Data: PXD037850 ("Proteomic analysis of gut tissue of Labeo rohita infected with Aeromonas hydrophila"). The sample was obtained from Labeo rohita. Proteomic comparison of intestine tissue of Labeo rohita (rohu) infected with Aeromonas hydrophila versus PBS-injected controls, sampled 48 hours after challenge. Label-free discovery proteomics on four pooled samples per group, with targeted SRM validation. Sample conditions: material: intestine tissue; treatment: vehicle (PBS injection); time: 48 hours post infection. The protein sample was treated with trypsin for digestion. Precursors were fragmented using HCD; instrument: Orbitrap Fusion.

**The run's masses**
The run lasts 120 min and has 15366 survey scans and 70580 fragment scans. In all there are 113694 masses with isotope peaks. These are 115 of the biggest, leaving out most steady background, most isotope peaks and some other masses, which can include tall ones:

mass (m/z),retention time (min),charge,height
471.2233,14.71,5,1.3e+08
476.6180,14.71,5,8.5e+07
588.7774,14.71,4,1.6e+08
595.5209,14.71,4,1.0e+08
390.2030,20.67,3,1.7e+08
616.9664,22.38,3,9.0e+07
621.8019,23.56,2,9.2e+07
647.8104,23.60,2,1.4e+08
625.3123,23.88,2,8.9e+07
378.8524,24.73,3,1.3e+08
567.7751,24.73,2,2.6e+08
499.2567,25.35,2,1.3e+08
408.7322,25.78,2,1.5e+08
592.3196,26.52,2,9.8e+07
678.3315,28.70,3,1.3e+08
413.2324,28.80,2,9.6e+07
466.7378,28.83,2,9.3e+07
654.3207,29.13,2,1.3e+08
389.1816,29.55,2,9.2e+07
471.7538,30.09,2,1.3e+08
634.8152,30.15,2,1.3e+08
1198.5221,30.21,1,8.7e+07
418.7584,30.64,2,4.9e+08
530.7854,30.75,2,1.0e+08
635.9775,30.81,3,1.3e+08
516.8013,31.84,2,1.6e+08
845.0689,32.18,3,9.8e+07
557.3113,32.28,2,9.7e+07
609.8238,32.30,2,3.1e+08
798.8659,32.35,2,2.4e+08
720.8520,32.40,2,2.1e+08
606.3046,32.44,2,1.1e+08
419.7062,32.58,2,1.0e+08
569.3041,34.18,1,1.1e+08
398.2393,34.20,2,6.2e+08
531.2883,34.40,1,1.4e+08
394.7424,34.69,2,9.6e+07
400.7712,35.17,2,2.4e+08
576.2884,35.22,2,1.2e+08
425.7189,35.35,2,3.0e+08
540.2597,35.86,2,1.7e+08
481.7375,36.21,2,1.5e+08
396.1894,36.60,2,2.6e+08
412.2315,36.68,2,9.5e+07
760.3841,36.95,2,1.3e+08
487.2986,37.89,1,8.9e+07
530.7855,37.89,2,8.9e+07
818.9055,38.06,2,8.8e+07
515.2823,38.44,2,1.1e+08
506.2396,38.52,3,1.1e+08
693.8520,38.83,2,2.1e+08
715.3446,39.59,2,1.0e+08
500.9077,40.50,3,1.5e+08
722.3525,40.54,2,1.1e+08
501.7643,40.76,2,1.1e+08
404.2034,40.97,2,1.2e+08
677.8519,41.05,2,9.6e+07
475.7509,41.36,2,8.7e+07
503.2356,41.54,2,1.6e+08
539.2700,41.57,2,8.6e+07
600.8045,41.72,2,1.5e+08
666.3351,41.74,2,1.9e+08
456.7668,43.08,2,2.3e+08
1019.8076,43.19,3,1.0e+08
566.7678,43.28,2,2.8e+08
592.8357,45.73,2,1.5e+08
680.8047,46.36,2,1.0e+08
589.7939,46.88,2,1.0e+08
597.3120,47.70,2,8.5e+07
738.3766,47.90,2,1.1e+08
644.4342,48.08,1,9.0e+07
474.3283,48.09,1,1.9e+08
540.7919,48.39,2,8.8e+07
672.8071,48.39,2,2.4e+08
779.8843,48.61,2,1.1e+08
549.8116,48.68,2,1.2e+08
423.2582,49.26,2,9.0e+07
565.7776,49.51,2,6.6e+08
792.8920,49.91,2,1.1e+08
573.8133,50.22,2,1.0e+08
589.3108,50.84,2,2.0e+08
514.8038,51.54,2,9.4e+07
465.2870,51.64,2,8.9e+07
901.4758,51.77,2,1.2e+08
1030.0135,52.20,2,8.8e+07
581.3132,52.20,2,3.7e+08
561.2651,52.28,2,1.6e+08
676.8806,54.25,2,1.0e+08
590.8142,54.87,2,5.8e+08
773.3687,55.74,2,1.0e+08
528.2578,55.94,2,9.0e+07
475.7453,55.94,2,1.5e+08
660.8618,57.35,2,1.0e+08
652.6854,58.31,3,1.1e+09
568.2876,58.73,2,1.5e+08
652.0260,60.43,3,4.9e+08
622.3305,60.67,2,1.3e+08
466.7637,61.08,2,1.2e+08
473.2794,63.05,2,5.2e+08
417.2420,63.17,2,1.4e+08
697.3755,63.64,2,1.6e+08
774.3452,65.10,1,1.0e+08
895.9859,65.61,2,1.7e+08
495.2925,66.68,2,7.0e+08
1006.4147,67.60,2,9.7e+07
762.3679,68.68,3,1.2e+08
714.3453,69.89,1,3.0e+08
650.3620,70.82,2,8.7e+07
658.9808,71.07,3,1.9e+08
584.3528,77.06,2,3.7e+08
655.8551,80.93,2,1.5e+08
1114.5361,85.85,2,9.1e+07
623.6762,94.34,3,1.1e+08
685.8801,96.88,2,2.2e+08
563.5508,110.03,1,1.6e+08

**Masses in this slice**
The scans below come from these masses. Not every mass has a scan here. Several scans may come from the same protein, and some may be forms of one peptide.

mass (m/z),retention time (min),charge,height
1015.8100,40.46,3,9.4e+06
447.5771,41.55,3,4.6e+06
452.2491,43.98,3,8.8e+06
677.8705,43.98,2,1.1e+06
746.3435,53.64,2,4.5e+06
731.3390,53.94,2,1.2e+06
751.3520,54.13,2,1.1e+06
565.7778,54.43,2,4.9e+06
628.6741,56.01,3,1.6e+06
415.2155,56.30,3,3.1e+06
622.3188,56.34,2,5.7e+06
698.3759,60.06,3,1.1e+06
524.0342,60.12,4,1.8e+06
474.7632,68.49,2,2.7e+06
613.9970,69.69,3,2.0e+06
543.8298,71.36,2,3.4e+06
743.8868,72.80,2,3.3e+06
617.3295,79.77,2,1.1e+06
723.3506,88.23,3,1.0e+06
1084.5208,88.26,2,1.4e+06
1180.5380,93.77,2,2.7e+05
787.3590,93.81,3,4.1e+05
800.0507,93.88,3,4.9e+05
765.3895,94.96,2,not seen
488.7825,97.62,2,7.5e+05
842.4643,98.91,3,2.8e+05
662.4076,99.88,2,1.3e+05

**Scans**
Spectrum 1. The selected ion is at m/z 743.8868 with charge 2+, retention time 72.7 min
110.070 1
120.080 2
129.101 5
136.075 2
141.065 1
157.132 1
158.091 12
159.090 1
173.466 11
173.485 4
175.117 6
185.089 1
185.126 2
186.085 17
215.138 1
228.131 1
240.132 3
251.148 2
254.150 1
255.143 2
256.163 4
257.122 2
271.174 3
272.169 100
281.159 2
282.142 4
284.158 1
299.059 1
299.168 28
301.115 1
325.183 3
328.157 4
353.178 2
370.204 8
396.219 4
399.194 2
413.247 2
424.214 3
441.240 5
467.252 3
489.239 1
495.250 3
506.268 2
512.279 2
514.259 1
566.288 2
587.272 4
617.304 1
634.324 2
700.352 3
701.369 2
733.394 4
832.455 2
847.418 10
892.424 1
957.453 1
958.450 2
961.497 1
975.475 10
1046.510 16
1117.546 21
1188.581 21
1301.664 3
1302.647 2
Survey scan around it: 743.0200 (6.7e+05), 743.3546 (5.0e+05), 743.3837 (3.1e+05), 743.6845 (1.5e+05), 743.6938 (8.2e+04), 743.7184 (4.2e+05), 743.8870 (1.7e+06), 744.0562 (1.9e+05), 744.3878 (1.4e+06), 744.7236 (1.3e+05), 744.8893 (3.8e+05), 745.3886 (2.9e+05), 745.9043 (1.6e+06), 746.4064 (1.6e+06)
Call: NALAAAQFLEADPR
Estimated probability: 0.99
Not ruled out: none close
Protein: Cystathionine gamma-lyase (ROHU_011681, A0A498LRK7)
Peak labels: y2 (272.169), b3 (299.168), y10 (1117.546), y11 (1188.581), b2 (186.085), y9 (1046.510), a2 (158.091), y8 (975.475), y7 (847.418), b4 (370.204), y1 (175.117), b5 (441.240), b3-NH3 (282.142), y5 (587.272), internal ALA (256.163), a3 (271.174), y12 (1301.664), y6 (700.352), b6-NH3 (495.250), y7(2+) (424.214), internal AL (185.126), b4-NH3 (353.178), a5 (413.247), b3-H2O (281.159), y2-NH3 (255.143), y8-NH3 (958.450), b6 (512.279), Imm-F (120.080), internal AL-CO (157.132), y8-H2O (957.453)

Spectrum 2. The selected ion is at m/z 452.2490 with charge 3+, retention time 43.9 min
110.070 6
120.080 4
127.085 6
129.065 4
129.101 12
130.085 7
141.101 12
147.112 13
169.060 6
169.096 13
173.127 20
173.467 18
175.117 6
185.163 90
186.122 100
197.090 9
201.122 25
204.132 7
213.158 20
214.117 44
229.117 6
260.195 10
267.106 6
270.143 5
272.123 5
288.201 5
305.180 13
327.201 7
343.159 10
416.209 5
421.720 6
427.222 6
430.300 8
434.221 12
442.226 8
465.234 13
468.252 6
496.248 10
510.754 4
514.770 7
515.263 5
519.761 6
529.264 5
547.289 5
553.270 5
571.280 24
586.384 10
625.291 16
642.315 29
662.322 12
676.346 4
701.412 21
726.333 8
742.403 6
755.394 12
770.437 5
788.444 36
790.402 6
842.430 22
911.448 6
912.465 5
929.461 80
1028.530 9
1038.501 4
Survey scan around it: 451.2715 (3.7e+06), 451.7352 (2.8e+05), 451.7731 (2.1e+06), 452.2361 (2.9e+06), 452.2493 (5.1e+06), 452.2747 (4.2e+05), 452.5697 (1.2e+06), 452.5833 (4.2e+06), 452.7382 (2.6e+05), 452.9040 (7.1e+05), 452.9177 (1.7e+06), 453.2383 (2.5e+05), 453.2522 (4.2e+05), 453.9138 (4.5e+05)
Call: IVNVSSLAHETGK
Estimated probability: 0.99
Not ruled out: none close
Protein: Retinol dehydrogenase 11 (H4Q32_001591, A0ABQ8MIH1)
Peak labels: y2-H2O (186.122), a2 (185.163), y9 (929.461), internal VN (214.117), y6 (642.315), internal SL (201.122), y5 (571.280), y8 (842.430), internal SL-CO (173.127), b2 (213.158), y6-NH3 (625.291), y9(2+) (465.234), y3 (305.180), y1 (147.112), y7 (755.394), y1-H2O (129.101), y4 (434.221), y10 (1028.530), y2 (204.132), b3 (327.201), y10(2+) (514.770), y1-NH3 (130.085), y8(2+) (421.720), internal HE (267.106), Imm-H (110.070), y9-H2O (911.448), y5-H2O (553.270), y4-H2O (416.209)

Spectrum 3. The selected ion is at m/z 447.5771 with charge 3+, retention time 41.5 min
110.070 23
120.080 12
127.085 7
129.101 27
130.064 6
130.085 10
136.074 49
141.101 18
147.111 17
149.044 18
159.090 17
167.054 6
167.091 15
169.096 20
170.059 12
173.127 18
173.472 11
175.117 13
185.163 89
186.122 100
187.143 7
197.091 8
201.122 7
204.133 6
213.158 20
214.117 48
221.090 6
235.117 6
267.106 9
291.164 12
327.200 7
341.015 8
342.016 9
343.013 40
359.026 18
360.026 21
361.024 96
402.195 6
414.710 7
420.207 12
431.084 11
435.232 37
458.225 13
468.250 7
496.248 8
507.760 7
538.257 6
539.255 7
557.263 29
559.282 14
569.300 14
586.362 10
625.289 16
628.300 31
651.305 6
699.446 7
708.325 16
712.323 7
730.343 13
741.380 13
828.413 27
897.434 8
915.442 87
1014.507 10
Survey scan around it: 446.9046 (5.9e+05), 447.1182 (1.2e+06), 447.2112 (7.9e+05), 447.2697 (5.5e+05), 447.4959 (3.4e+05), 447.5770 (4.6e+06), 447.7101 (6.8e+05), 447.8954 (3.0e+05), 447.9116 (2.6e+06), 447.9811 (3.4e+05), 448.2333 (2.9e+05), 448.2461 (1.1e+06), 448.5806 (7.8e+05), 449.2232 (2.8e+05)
Call: IVNVSSLAHESGK
Estimated probability: 0.99
Not ruled out: none close
Protein: a variant or close relative of Retinol dehydrogenase 11 (H4Q32_001591, A0ABQ8MIH1)
Peak labels: y2-H2O (186.122), a2 (185.163), y9 (915.442), y6 (628.300), y5 (557.263), y1-H2O (129.101), y8 (828.413), Imm-H (110.070), b2 (213.158), y1 (147.111), y7 (741.380), y9(2+) (458.225), y4 (420.207), y3 (291.164), y1-NH3 (130.085), y10 (1014.507), y9-H2O (897.434), y5-H2O (539.255), y10(2+) (507.760), y8(2+) (414.710), b3 (327.200), y2 (204.133), y4-H2O (402.195)

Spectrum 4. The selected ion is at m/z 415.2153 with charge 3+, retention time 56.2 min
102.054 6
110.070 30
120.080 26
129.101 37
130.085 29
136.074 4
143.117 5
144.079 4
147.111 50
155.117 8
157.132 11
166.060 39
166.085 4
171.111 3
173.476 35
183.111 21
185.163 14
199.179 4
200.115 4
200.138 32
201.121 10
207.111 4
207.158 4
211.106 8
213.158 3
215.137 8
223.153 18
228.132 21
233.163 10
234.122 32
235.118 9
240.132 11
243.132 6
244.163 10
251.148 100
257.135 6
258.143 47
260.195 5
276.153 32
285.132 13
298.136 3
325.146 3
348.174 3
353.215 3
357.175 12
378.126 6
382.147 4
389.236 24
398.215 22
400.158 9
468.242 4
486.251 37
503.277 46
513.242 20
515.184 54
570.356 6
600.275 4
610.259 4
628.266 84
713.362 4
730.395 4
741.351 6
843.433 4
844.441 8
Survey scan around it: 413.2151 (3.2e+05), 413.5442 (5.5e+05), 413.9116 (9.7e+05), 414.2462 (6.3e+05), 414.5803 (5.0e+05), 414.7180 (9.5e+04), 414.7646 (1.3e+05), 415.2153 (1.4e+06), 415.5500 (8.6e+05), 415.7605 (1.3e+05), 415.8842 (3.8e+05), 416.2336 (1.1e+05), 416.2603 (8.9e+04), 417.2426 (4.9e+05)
Call: IHFDDINLEK
Estimated probability: 0.99
Not ruled out: none close
Protein: Retinol dehydrogenase 11 (H4Q32_001591, A0ABQ8MIH1)
Peak labels: b2 (251.148), b5 (628.266), internal HFDD (515.184), y1 (147.111), y2-H2O (258.143), y4 (503.277), y4-NH3 (486.251), y1-H2O (129.101), y2 (276.153), internal IN-CO (200.138), Imm-H (110.070), y1-NH3 (130.085), Imm-F (120.080), y3 (389.236), b3 (398.215), internal IN (228.132), b4 (513.242), a2 (223.153), internal HF (285.132), internal NLE (357.175), internal HFD (400.158), internal LE-CO (215.137), internal FDD (378.126), internal LE (243.132), b6 (741.351), Imm-E (102.054), a5 (600.275), b5-H2O (610.259)

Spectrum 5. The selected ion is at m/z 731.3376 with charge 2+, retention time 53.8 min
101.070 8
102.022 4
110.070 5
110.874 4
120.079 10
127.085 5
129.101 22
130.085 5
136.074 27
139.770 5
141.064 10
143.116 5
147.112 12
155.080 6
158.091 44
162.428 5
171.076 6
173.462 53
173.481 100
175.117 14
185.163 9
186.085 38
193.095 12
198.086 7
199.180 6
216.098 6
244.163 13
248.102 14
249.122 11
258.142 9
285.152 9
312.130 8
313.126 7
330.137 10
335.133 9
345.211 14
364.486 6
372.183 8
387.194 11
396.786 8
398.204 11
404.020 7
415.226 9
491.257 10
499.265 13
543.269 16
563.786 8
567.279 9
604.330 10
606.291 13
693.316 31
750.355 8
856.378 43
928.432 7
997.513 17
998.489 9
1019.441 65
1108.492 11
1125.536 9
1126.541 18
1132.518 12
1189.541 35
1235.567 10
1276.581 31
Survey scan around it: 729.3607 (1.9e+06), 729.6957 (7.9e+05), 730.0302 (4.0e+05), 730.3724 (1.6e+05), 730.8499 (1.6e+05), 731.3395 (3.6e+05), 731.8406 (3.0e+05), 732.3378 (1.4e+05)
Call: NASGLYYSDC[+57.0215]ALK
Estimated probability: 0.99
Not ruled out: none close
Protein: Retinol dehydrogenase 11 (H4Q32_001591, A0ABQ8MIH1)
Peak labels: y8 (1019.441), a2 (158.091), b8 (856.378), b2 (186.085), y10 (1189.541), y6 (693.316), y11 (1276.581), Imm-Y (136.074), y1-H2O (129.101), b6 (606.291), y1 (147.112), y9 (1132.518), b4 (330.137), y4 (491.257), internal SGL (258.142), b4-H2O (312.130), internal ASG-H2O (198.086), internal ASG (216.098), y1-NH3 (130.085)

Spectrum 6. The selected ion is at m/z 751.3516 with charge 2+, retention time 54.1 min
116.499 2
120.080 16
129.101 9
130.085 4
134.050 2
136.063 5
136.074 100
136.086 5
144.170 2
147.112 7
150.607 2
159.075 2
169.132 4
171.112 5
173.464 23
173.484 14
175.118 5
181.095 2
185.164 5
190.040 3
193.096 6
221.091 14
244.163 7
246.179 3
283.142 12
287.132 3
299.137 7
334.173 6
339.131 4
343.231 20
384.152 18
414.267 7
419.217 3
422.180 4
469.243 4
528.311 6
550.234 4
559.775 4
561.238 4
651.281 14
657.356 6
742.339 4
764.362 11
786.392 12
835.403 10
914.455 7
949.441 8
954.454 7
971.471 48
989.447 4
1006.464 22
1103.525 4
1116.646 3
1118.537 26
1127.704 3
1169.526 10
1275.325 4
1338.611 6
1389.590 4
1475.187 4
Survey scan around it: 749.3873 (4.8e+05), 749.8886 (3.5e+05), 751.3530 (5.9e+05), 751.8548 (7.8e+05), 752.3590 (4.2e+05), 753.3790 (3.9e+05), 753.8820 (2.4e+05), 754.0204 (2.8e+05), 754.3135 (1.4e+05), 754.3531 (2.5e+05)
Call: YGYFGQEENAPVK
Estimated probability: 0.99
Not ruled out: none close
Protein: N-acylneuraminate cytidylyltransferase B (H4Q32_018702, A0ABQ8LE36)
Peak labels: Imm-Y (136.074), y9 (971.471), y10 (1118.537), y3 (343.231), b3 (384.152), Imm-F (120.080), b2 (221.091), y7 (786.392), y1-H2O (129.101), y4 (414.267), y1 (147.112), y8 (914.455), y6 (657.356), y12 (1338.611), a2 (193.096), y5 (528.311), y10(2+) (559.775), y1-NH3 (130.085), precursor-H2O(2+) (742.339), y2 (246.179)
Probable co-eluting peptide: LGYYGNALTQSC[+57.0215]R (2+, m/z 751.86): b2 (171.112), y1 (175.118), b3 (334.173), y3 (422.180), y4 (550.234), y5 (651.281), y6 (764.362), y7 (835.403), y8 (949.441), y9 (1006.464), y10 (1169.526)

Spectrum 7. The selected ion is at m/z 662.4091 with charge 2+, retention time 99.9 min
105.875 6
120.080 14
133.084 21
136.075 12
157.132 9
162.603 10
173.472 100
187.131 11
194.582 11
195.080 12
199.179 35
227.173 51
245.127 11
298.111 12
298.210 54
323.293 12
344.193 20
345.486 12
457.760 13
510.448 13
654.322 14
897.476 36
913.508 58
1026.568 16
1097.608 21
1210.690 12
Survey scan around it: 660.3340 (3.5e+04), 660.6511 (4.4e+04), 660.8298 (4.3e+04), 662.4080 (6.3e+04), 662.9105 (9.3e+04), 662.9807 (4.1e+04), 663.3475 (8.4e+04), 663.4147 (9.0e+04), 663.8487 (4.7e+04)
Call: ILAIPFVYFLK
Estimated probability: 0.90
Not ruled out: none close
Protein: Retinol dehydrogenase 11 (H4Q32_001591, A0ABQ8MIH1)
Peak labels: y7 (913.508), b3 (298.210), b2 (227.173), a2 (199.179), Imm-F (120.080), Imm-Y (136.075)

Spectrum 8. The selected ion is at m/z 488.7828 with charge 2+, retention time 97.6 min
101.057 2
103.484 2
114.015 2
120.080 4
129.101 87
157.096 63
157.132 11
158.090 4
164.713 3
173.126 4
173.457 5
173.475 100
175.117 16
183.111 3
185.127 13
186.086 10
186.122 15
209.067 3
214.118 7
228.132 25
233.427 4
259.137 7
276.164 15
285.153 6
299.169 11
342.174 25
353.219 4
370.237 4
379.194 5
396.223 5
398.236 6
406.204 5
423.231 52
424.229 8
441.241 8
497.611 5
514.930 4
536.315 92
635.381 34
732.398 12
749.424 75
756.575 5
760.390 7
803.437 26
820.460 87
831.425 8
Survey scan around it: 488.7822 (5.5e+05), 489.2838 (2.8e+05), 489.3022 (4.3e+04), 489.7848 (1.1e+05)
Call: [+43.0058]-LANVLFTR
Estimated probability: 0.90
Not ruled out: none close
Protein: Retinol dehydrogenase 11 (H4Q32_001591, A0ABQ8MIH1)
Peak labels: y4 (536.315), a1 (129.101), y7 (820.460), y6 (749.424), b1 (157.096), y3 (423.231), y5 (635.381), y7-NH3 (803.437), b2 (228.132), b3 (342.174), y1 (175.117), y2 (276.164), internal NV-CO (186.122), y6-NH3 (732.398), internal AN (186.086), b4 (441.241), internal NV (214.118), y2-NH3 (259.137), internal ANV (285.153), internal ANVL (398.236), y3-NH3 (406.204), Imm-F (120.080), y1-NH3 (158.090)

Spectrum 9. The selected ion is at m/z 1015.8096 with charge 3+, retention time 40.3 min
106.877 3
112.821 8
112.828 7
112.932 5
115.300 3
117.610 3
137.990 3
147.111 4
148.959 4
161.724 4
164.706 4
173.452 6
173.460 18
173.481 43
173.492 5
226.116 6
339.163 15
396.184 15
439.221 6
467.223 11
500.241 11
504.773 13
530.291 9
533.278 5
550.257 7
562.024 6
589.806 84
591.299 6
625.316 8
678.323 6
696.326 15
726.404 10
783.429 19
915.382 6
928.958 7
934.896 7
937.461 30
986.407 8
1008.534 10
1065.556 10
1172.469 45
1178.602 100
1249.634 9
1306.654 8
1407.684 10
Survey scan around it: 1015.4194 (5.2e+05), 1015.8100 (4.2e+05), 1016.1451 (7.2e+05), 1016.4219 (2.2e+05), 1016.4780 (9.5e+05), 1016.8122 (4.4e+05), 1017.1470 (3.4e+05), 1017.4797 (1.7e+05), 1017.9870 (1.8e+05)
Call: not identified

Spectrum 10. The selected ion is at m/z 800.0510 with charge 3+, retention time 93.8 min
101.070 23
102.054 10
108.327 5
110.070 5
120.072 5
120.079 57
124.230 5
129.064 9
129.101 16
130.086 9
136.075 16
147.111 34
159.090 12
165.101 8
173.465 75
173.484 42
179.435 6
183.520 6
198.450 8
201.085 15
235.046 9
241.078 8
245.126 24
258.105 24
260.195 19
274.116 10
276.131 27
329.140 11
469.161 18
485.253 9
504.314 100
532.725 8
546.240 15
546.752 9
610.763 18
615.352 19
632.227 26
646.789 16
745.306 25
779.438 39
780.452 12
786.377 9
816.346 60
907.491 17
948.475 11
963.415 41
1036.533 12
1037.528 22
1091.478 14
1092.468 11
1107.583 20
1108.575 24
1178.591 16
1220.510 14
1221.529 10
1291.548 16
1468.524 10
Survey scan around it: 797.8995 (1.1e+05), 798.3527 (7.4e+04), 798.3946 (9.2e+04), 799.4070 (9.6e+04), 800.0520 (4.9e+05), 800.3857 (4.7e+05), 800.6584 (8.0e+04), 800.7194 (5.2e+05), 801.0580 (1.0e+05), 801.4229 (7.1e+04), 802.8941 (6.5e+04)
Call: DSEHYLAFQEAAEQFQPFIK
Estimated probability: 0.99
Not ruled out: none close
Protein: Calsequestrin (H4Q32_027474, A0ABQ8L5R6)
Peak labels: y4 (504.314), b7 (816.346), Imm-F (120.079), b8 (963.415), y6 (779.438), y1 (147.111), internal FQ (276.131), b5 (632.227), b6 (745.306), internal PF (245.126), internal QE (258.105), Imm-Q (101.070), y9 (1107.583), y5-NH3 (615.352), y2 (260.195), b10(2+) (610.763), b4 (469.161), y7 (907.491), b11 (1291.548), y1-H2O (129.101), Imm-Y (136.075), b9(2+) (546.240), internal EA (201.085), b10 (1220.510), b9 (1091.478), y8 (1036.533), Imm-E (102.054), y1-NH3 (130.086), Imm-H (110.070)

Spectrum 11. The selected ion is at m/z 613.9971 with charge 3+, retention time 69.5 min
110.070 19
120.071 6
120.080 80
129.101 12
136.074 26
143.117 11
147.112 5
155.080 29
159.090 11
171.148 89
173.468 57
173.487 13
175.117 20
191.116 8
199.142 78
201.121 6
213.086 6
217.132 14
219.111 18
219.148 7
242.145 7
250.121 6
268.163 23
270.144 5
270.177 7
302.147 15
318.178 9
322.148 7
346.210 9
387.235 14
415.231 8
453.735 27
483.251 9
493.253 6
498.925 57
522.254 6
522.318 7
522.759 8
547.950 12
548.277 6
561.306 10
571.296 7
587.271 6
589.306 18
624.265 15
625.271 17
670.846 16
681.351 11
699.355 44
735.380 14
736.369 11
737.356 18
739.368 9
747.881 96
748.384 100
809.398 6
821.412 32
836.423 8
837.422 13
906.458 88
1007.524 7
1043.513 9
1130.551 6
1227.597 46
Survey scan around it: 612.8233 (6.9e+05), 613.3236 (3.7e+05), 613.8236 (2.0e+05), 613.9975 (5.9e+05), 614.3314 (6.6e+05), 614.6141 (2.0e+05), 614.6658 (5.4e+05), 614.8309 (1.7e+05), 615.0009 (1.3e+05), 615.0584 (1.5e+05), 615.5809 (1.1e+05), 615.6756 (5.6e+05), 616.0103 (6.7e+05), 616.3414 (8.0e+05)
Call: VVFPGLPSHPQYELTR
Estimated probability: 0.99
Not ruled out: none close
Protein: Cystathionine gamma-lyase (ROHU_011681, A0A498LRK7)
Peak labels: y13(2+) isotope (748.384), y13(2+) (747.881), a2 (171.148), y7 (906.458), Imm-F (120.080), b2 (199.142), y13(3+) (498.925), y10 (1227.597), y12(2+) (699.355), y14(2+) (821.412), internal PG (155.080), y7(2+) (453.735), Imm-Y (136.074), internal PGL (268.163), y1 (175.117), Imm-H (110.070), internal PGLPSH (589.306), y11(2+) (670.846), internal FPG (302.147), y14(3+) (547.950), y5 (681.351), y8 (1043.513), y13-NH3(2+) (739.368), b3 (346.210), internal FPGL (415.231), internal PSH (322.148), y9 (1130.551), y6 (809.398)

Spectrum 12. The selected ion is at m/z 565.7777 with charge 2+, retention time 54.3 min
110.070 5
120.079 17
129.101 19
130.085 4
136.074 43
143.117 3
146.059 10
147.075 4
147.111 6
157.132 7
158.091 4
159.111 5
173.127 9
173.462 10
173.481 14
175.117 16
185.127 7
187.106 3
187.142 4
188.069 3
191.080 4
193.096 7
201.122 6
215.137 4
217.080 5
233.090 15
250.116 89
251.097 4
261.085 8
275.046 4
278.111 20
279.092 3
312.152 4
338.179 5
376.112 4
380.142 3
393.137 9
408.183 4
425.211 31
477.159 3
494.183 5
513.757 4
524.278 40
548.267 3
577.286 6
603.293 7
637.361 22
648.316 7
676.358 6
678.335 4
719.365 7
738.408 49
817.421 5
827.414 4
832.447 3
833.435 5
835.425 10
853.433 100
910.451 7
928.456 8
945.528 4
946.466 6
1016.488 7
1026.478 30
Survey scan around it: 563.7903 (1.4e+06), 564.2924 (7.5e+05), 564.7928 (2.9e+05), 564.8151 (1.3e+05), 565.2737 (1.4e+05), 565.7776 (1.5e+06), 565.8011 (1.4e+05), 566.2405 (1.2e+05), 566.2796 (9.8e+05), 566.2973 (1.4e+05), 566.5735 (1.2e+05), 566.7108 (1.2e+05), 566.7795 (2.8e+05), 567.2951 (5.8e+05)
Call: NYDTLVSYR
Estimated probability: 0.99
Not ruled out: none close
Protein: Retinol dehydrogenase 11 (H4Q32_001591, A0ABQ8MIH1)
Peak labels: y7 (853.433), a2 (250.116), y6 (738.408), Imm-Y (136.074), y4 (524.278), y3 (425.211), y5 (637.361), b2 (278.111), y1 (175.117), y7-H2O (835.425), b3 (393.137), b2-NH3 (261.085), y8 (1016.488), internal DT (217.080), b4 (494.183), internal VS-CO (159.111), y2 (338.179), y3-NH3 (408.183), b3-NH3 (376.112), internal TL (215.137), internal TL-CO (187.142), y1-NH3 (158.091), internal YDT (380.142), internal VS (187.106), b4-NH3 (477.159), internal YD (279.092)

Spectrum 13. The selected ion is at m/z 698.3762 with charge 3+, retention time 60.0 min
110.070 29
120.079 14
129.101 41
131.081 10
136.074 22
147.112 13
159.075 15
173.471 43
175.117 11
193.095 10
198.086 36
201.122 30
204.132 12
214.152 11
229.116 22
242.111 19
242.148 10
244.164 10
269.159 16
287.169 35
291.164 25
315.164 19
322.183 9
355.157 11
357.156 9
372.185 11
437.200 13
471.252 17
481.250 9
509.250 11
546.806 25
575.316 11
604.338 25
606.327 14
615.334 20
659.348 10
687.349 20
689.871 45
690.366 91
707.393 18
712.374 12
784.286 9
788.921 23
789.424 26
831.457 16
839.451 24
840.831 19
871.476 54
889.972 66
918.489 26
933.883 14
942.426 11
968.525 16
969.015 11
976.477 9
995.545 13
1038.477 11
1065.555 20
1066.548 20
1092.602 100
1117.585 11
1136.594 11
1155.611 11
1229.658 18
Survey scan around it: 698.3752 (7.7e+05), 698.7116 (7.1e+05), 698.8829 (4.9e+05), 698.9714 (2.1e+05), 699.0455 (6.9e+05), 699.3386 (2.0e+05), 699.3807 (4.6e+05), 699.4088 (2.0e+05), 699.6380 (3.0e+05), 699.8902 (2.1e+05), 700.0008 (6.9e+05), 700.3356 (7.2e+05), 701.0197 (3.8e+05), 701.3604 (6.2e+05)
Call: GTGVTTYALHPGLIHTELGR
Estimated probability: 0.99
Not ruled out: none close
Protein: Retinol dehydrogenase 11 (H4Q32_001591, A0ABQ8MIH1)
Peak labels: y10 (1092.602), y16(2+) (889.972), b3-H2O (198.086), a4 (287.169), Imm-H (110.070), y14(2+) isotope (789.424), y10(2+) (546.806), y15(2+) (839.451), y14(2+) (788.921), Imm-Y (136.074), y11(2+) (615.334), b4 (315.164), y13(2+) (707.393), y11 (1229.658), b2 (159.075), y11-H2O(2+) (606.327), internal TTYA (437.200), y9 (995.545), y6 (712.374), y5 (575.316), y1 (175.117), a2 (131.081), internal ALH (322.183)

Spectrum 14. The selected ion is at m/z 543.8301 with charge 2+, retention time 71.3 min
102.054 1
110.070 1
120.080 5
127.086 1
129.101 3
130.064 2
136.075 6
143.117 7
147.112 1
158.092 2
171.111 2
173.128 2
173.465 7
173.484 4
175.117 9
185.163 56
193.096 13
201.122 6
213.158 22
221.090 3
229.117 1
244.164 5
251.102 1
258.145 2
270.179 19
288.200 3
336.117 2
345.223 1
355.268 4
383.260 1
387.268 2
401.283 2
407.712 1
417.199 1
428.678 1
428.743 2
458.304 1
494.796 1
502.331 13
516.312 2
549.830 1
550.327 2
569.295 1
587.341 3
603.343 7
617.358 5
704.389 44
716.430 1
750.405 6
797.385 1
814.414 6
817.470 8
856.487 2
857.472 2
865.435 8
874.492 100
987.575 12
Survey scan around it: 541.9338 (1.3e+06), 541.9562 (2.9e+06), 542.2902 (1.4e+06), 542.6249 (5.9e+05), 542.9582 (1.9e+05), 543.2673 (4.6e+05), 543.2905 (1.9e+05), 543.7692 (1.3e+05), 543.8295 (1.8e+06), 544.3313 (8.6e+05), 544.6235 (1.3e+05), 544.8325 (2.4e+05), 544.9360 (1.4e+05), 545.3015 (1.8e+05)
Call: VLGISDTLIR
Estimated probability: 0.99
Not ruled out: none close
Protein: Cystathionine gamma-lyase (ROHU_011681, A0A498LRK7)
Peak labels: y8 (874.492), a2 (185.163), y6 (704.389), b2 (213.158), b3 (270.179), y4 (502.331), y9 (987.575), y1 (175.117), y7 (817.470), internal LG-CO (143.117), internal IS (201.122), y5 (617.358), a4 (355.268), y2 (288.200), y8-H2O (856.487), internal LG (171.111), internal IS-CO (173.128), y1-NH3 (158.092), internal GIS (258.145), y8-NH3 (857.472), y3 (401.283), y8-H2O(2+) (428.743), b4 (383.260)

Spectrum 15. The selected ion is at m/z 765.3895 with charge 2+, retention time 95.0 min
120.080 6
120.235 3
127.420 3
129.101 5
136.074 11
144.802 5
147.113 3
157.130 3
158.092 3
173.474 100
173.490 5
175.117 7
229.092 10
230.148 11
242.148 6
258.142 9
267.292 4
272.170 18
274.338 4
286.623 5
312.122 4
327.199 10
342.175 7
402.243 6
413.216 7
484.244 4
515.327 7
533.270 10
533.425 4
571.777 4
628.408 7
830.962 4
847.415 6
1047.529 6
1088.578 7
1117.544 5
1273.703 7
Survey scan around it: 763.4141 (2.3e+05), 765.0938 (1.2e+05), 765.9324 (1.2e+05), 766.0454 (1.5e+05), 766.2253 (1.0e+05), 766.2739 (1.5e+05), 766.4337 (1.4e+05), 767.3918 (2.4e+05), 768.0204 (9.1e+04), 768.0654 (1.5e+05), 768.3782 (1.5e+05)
Relative to scan 1, this peptide measures about 43.01 Da heavier. Recurring here: scan 1's y1, y2, y7 and y10. Shifted by that mass: that scan's b2 to 229.092, b3 to 342.175, b4 to 413.216, b5 to 484.244.
Call: [+43.0058]-NALAAAQFLEADPR
Estimated probability: 0.85
Not ruled out: another sequence or form [0.15]
Protein: Cystathionine gamma-lyase (ROHU_011681, A0A498LRK7)
Peak labels: y2 (272.170), b2 (229.092), internal ALAA (327.199), b3 (342.175), y1 (175.117), b4 (413.216), y7 (847.415), Imm-F (120.080), y10 (1117.544), b5 (484.244), y1-NH3 (158.092)

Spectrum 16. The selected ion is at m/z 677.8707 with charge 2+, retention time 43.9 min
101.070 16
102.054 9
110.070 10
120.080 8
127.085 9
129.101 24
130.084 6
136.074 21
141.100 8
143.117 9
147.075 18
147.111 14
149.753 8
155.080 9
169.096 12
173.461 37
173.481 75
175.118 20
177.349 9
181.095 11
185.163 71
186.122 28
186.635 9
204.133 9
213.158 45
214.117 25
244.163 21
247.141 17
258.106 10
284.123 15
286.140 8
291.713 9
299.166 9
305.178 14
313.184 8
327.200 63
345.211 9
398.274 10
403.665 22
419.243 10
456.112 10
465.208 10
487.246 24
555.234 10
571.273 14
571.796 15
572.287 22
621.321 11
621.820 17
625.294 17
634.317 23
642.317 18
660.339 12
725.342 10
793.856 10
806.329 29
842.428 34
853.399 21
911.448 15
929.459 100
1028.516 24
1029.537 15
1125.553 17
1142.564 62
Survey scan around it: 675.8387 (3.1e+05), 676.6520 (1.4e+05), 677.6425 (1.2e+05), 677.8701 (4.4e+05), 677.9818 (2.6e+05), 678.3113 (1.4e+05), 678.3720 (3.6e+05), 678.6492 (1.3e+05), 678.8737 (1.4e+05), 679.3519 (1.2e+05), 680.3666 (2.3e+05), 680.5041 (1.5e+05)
The same neutral mass as scan 2, in a different charge state and at about the same time. Shared peaks include scan 2's y1, y2, y3, y5, y6, y8, y9 and y10.
Call: IVNVSSLAHETGK
Estimated probability: 0.99
Not ruled out: none close
Protein: Retinol dehydrogenase 11 (H4Q32_001591, A0ABQ8MIH1)
Peak labels: y9 (929.459), a2 (185.163), b3 (327.200), y11 (1142.564), b2 (213.158), y8 (842.428), y2-H2O (186.122), internal VN (214.117), y10 (1028.516), y1-H2O (129.101), y6 (642.317), y11-NH3 (1125.553), y6-NH3 (625.294), y9-H2O (911.448), y11(2+) (571.796), y5 (571.273), y1 (147.111), y3 (305.178), y12(2+) (621.321), Imm-H (110.070), y2 (204.133), Imm-E (102.054), internal VNV (313.184), y1-NH3 (130.084)

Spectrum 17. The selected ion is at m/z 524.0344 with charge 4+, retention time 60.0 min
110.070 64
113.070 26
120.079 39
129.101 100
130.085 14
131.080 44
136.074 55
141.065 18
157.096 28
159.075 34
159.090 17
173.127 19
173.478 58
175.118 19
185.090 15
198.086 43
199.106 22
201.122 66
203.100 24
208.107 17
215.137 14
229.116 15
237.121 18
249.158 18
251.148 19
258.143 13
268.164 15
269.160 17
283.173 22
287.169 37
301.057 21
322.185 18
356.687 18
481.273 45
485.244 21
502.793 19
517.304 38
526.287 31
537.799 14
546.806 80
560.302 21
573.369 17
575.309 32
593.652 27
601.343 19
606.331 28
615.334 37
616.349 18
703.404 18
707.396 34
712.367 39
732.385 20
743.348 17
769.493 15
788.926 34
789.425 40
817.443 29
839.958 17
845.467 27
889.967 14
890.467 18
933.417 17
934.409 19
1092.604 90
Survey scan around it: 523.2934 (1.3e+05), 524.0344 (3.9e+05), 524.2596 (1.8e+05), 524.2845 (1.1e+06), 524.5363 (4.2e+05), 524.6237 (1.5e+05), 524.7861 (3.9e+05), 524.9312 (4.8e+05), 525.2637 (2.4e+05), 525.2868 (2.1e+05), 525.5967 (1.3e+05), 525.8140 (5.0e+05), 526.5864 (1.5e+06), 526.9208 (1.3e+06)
The same neutral mass as scan 13, in a different charge state and at about the same time. Shared peaks include that scan's y5, y6, y10, y10(2+), y11(2+), y13(2+), y14(2+) and y16(2+).
Call: GTGVTTYALHPGLIHTELGR
Estimated probability: 0.90
Not ruled out: none close
Protein: Retinol dehydrogenase 11 (H4Q32_001591, A0ABQ8MIH1)
Peak labels: internal GV-CO (129.101), y10 (1092.604), y10(2+) (546.806), internal VT (201.122), Imm-H (110.070), Imm-Y (136.074), a2 (131.080), b3-H2O (198.086), y14(2+) isotope (789.425), y6 (712.367), y11(2+) (615.334), b2 (159.075), y13(2+) (707.396), y14(2+) (788.926), y5 (575.309), y14(3+) (526.287), internal GV (157.096), y11-H2O(2+) (606.331), y16(3+) (593.652), internal TT (203.100), internal YALH (485.244), y1 (175.118), internal LH (251.148), internal VT-CO (173.127), y6(2+) (356.687), y16(2+) isotope (890.467), internal ALH (322.185), b2-H2O (141.065), internal PGL (268.164), internal TT-H2O (185.090), y10-H2O(2+) (537.799), y16(2+) (889.967), internal TGV (258.143)

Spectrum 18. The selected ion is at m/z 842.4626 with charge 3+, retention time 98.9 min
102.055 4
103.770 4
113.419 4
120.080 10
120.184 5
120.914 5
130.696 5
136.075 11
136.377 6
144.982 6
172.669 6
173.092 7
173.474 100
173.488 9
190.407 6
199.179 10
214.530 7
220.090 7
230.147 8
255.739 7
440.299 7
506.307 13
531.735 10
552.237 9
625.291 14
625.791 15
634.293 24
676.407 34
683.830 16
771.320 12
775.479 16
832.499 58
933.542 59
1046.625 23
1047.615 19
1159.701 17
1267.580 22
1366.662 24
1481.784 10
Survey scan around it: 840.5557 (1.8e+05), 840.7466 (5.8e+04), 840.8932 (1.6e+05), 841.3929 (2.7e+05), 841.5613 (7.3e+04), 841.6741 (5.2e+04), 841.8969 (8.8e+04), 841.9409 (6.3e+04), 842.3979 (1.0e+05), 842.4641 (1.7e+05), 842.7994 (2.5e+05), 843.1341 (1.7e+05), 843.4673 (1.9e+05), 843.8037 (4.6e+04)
Call: EFVEEHPAGVTAVLLTGVGLFALR
Estimated probability: 0.90
Not ruled out: none close
Protein: Retinol dehydrogenase 11 (H4Q32_001591, A0ABQ8MIH1)
Peak labels: y9 (933.542), y8 (832.499), y6 (676.407), b12(2+) (634.293), b13 (1366.662), y10 (1046.625), b12 (1267.580), y11 (1159.701), y7 (775.479), b13(2+) (683.830), b12-H2O(2+) isotope (625.791), b12-H2O(2+) (625.291), y4 (506.307), b6 (771.320), Imm-F (120.080), internal TA (173.092), a1 (102.055)

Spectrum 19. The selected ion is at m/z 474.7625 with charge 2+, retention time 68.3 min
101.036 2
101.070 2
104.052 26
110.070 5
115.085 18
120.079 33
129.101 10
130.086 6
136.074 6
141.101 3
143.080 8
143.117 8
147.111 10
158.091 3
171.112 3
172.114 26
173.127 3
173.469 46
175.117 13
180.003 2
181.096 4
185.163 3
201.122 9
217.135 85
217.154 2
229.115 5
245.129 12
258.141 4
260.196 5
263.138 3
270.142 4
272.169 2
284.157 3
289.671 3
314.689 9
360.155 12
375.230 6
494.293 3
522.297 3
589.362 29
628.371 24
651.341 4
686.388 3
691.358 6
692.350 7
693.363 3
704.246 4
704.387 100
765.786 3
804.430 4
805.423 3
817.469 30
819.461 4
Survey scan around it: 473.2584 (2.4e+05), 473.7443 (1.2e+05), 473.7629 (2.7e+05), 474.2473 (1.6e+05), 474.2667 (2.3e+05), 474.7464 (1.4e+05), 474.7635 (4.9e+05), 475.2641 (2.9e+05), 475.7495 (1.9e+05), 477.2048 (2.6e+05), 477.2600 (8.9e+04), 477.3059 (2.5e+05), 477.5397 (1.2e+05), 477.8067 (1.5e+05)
Call: MLDLTSLR
Estimated probability: 0.98
Not ruled out: none close
Protein: Retinol dehydrogenase 11 (H4Q32_001591, A0ABQ8MIH1)
Peak labels: y6 (704.387), a2 (217.135), y7 (817.469), y5 (589.362), Imm-M (104.052), y1 (175.117), b3 (360.155), b2 (245.129), internal SL (201.122), y3 (375.230), internal LD (229.115), y1-NH3 (158.091), internal SL-CO (173.127)

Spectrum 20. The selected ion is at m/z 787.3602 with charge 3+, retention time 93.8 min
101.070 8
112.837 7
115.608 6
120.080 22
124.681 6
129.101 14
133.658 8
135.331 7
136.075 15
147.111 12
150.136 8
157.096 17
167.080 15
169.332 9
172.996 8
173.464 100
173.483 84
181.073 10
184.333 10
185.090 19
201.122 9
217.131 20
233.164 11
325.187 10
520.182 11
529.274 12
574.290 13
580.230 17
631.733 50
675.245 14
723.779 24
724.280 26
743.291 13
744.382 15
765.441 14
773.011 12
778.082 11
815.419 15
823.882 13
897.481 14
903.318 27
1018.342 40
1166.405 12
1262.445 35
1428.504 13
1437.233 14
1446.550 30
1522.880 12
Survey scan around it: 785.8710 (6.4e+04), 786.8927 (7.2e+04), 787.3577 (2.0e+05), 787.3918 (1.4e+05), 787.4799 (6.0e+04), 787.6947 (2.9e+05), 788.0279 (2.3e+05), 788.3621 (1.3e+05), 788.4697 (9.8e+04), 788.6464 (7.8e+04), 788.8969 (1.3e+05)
Call: FLQNALGAVPSPFDC[+57.0215]YMC[+57.0215]NR
Estimated probability: 0.90
Not ruled out: none close
Protein: Cystathionine gamma-lyase (ROHU_011681, A0A498LRK7)
Peak labels: y9(2+) (631.733), y7 (1018.342), y9 (1262.445), y11 (1446.550), y6 (903.318), y11(2+) isotope (724.280), y11(2+) (723.779), Imm-F (120.080), y4 (580.230), b8 (815.419), Imm-Y (136.075), b7 (744.382), b9-NH3 (897.481), y10(2+) (675.245), b5 (574.290), y5 (743.291), internal PFDC[+57.0215] (520.182), a2 (233.164), internal GAVP (325.187), Imm-Q (101.070)

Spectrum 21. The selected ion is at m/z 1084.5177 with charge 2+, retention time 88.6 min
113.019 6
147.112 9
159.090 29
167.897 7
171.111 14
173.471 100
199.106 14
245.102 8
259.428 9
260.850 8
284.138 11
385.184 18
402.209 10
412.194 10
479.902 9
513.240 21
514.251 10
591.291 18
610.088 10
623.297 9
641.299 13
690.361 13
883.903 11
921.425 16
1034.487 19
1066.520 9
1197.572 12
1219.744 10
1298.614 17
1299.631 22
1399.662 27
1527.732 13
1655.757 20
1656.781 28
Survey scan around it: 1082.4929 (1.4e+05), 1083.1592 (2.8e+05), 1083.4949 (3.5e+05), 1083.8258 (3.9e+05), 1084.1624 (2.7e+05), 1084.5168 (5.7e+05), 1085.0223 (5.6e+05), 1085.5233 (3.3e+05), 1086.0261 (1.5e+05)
Call: TPWQGAQTTIYC[+57.0215]AVDESLK
Estimated probability: 0.99
Not ruled out: none close
Protein: Retinol dehydrogenase 11 (H4Q32_001591, A0ABQ8MIH1)
Peak labels: Imm-W (159.090), y12 (1399.662), b4 (513.240), y5 (591.291), b3 (385.184), y11 (1298.614), y8 (921.425), a2 (171.111), b2 (199.106), y13 (1527.732), b6 (641.299), y6 (690.361), y10 (1197.572), y16-NH3(2+) (883.903), internal PW (284.138), internal PWQ (412.194), b10-H2O (1066.520), y1 (147.112)

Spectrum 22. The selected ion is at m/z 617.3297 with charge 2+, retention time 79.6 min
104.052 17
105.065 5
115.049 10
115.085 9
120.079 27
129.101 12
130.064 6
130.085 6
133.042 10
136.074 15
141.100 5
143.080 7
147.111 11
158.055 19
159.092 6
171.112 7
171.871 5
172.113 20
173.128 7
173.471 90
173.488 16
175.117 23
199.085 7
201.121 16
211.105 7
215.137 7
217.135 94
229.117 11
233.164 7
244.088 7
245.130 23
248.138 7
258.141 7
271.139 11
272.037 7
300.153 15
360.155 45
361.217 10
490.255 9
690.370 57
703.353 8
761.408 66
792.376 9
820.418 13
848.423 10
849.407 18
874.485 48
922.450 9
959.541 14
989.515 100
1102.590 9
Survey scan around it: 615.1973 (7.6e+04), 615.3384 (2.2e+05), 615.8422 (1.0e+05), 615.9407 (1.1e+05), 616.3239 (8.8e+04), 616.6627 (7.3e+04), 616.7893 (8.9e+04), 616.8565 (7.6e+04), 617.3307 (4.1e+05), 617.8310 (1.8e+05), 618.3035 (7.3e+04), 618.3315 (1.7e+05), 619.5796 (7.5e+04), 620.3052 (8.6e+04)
Call: MLDLASLESVR
Estimated probability: 0.99
Not ruled out: none close
Protein: Retinol dehydrogenase 11 (H4Q32_001591, A0ABQ8MIH1)
Peak labels: y9 (989.515), a2 (217.135), y7 (761.408), y6 (690.370), y8 (874.485), b3 (360.155), b2 (245.130), y1 (175.117), Imm-M (104.052), internal SL (201.121), internal DLA (300.153), internal LD (229.117), y3 (361.217), y10 (1102.590), y4 (490.255), internal SL-CO (173.128)

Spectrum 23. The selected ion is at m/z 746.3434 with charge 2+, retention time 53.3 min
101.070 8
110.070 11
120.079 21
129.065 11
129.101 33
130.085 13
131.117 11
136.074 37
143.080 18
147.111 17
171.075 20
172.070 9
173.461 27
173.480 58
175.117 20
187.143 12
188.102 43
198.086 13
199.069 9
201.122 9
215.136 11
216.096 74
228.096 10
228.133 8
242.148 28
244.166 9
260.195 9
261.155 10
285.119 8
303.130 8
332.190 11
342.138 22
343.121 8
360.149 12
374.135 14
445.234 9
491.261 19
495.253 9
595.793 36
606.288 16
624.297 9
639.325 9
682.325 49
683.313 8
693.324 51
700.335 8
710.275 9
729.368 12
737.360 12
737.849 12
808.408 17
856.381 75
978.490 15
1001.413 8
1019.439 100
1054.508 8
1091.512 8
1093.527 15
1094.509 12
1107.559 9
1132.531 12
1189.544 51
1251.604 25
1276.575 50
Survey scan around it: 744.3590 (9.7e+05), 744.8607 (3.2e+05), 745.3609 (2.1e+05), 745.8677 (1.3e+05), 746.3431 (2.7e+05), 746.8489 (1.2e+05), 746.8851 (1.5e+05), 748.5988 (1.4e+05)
Call: NTSGLYYSDC[+57.0215]ALK
Estimated probability: 0.99
Not ruled out: none close
Protein: Retinol dehydrogenase 11 (H4Q32_001591, A0ABQ8MIH1)
Peak labels: y8 (1019.439), y7 (856.381), b2 (216.096), y6 (693.324), y10 (1189.544), y11 (1276.575), a2 (188.102), Imm-Y (136.074), y1-H2O (129.101), b4-H2O (342.138), y4 (491.261), y1 (147.111), y5 (606.288), b2-H2O (198.086), y1-NH3 (130.085), b4 (360.149), y9 (1132.531), b2-NH3 (199.069), y2 (260.195), b9 (1001.413), b4-NH3 (343.121), b3 (303.130), b3-H2O (285.119)
Probable co-eluting peptide: LQGSEAVALEYQGK (2+, m/z 746.89): b2 (242.148), y3 (332.190), y4 (495.253), y5 (624.297), y10 (1107.559), y12 (1251.604)

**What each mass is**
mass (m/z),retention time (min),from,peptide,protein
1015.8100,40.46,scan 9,unlabelled,-
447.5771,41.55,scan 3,IVNVSSLAHESGK,a variant or close relative of Retinol dehydrogenase 11 (A0ABQ8MIH1)
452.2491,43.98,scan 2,IVNVSSLAHETGK,Retinol dehydrogenase 11 (A0ABQ8MIH1)
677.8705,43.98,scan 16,IVNVSSLAHETGK,Retinol dehydrogenase 11 (A0ABQ8MIH1)
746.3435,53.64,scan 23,NTSGLYYSDC[+57.0215]ALK,Retinol dehydrogenase 11 (A0ABQ8MIH1)
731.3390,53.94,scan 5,NASGLYYSDC[+57.0215]ALK,Retinol dehydrogenase 11 (A0ABQ8MIH1)
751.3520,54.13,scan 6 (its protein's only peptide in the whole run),YGYFGQEENAPVK,N-acylneuraminate cytidylyltransferase B (A0ABQ8LE36) (rests on one peptide)
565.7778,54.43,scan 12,NYDTLVSYR,Retinol dehydrogenase 11 (A0ABQ8MIH1)
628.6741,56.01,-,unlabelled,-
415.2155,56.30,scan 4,IHFDDINLEK,Retinol dehydrogenase 11 (A0ABQ8MIH1)
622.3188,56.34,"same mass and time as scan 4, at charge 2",IHFDDINLEK,Retinol dehydrogenase 11 (A0ABQ8MIH1)
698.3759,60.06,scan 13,GTGVTTYALHPGLIHTELGR,Retinol dehydrogenase 11 (A0ABQ8MIH1)
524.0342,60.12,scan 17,GTGVTTYALHPGLIHTELGR,Retinol dehydrogenase 11 (A0ABQ8MIH1)
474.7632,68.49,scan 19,MLDLTSLR,Retinol dehydrogenase 11 (A0ABQ8MIH1)
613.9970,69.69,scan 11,VVFPGLPSHPQYELTR,Cystathionine gamma-lyase (A0A498LRK7)
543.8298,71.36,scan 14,VLGISDTLIR,Cystathionine gamma-lyase (A0A498LRK7)
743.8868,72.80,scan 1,NALAAAQFLEADPR,Cystathionine gamma-lyase (A0A498LRK7)
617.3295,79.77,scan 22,MLDLASLESVR,Retinol dehydrogenase 11 (A0ABQ8MIH1)
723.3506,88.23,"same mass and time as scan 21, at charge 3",TPWQGAQTTIYC[+57.0215]AVDESLK,Retinol dehydrogenase 11 (A0ABQ8MIH1)
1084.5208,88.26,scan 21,TPWQGAQTTIYC[+57.0215]AVDESLK,Retinol dehydrogenase 11 (A0ABQ8MIH1)
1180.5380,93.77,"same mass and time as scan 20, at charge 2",FLQNALGAVPSPFDC[+57.0215]YMC[+57.0215]NR,Cystathionine gamma-lyase (A0A498LRK7)
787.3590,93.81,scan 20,FLQNALGAVPSPFDC[+57.0215]YMC[+57.0215]NR,Cystathionine gamma-lyase (A0A498LRK7)
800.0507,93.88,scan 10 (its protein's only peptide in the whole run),DSEHYLAFQEAAEQFQPFIK,Calsequestrin (A0ABQ8L5R6) (rests on one peptide)
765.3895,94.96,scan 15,[+43.0058]-NALAAAQFLEADPR,Cystathionine gamma-lyase (A0A498LRK7)
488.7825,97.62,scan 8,[+43.0058]-LANVLFTR,Retinol dehydrogenase 11 (A0ABQ8MIH1)
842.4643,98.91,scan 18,EFVEEHPAGVTAVLLTGVGLFALR,Retinol dehydrogenase 11 (A0ABQ8MIH1)
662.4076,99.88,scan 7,ILAIPFVYFLK,Retinol dehydrogenase 11 (A0ABQ8MIH1)

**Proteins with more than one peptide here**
- Scans 1, 11, 14, 15 and 20: 4 peptides of Cystathionine gamma-lyase (ROHU_011681, A0A498LRK7). These scans cover residues 810-829, 844-857, 861-876 and 938-947 of its 1387 residues.
- Scans 2, 3, 4, 5, 7, 8, 12, 13, 16, 17, 18, 19, 21, 22 and 23: 13 peptides of Retinol dehydrogenase 11 (H4Q32_001591, A0ABQ8MIH1) or of its close relatives.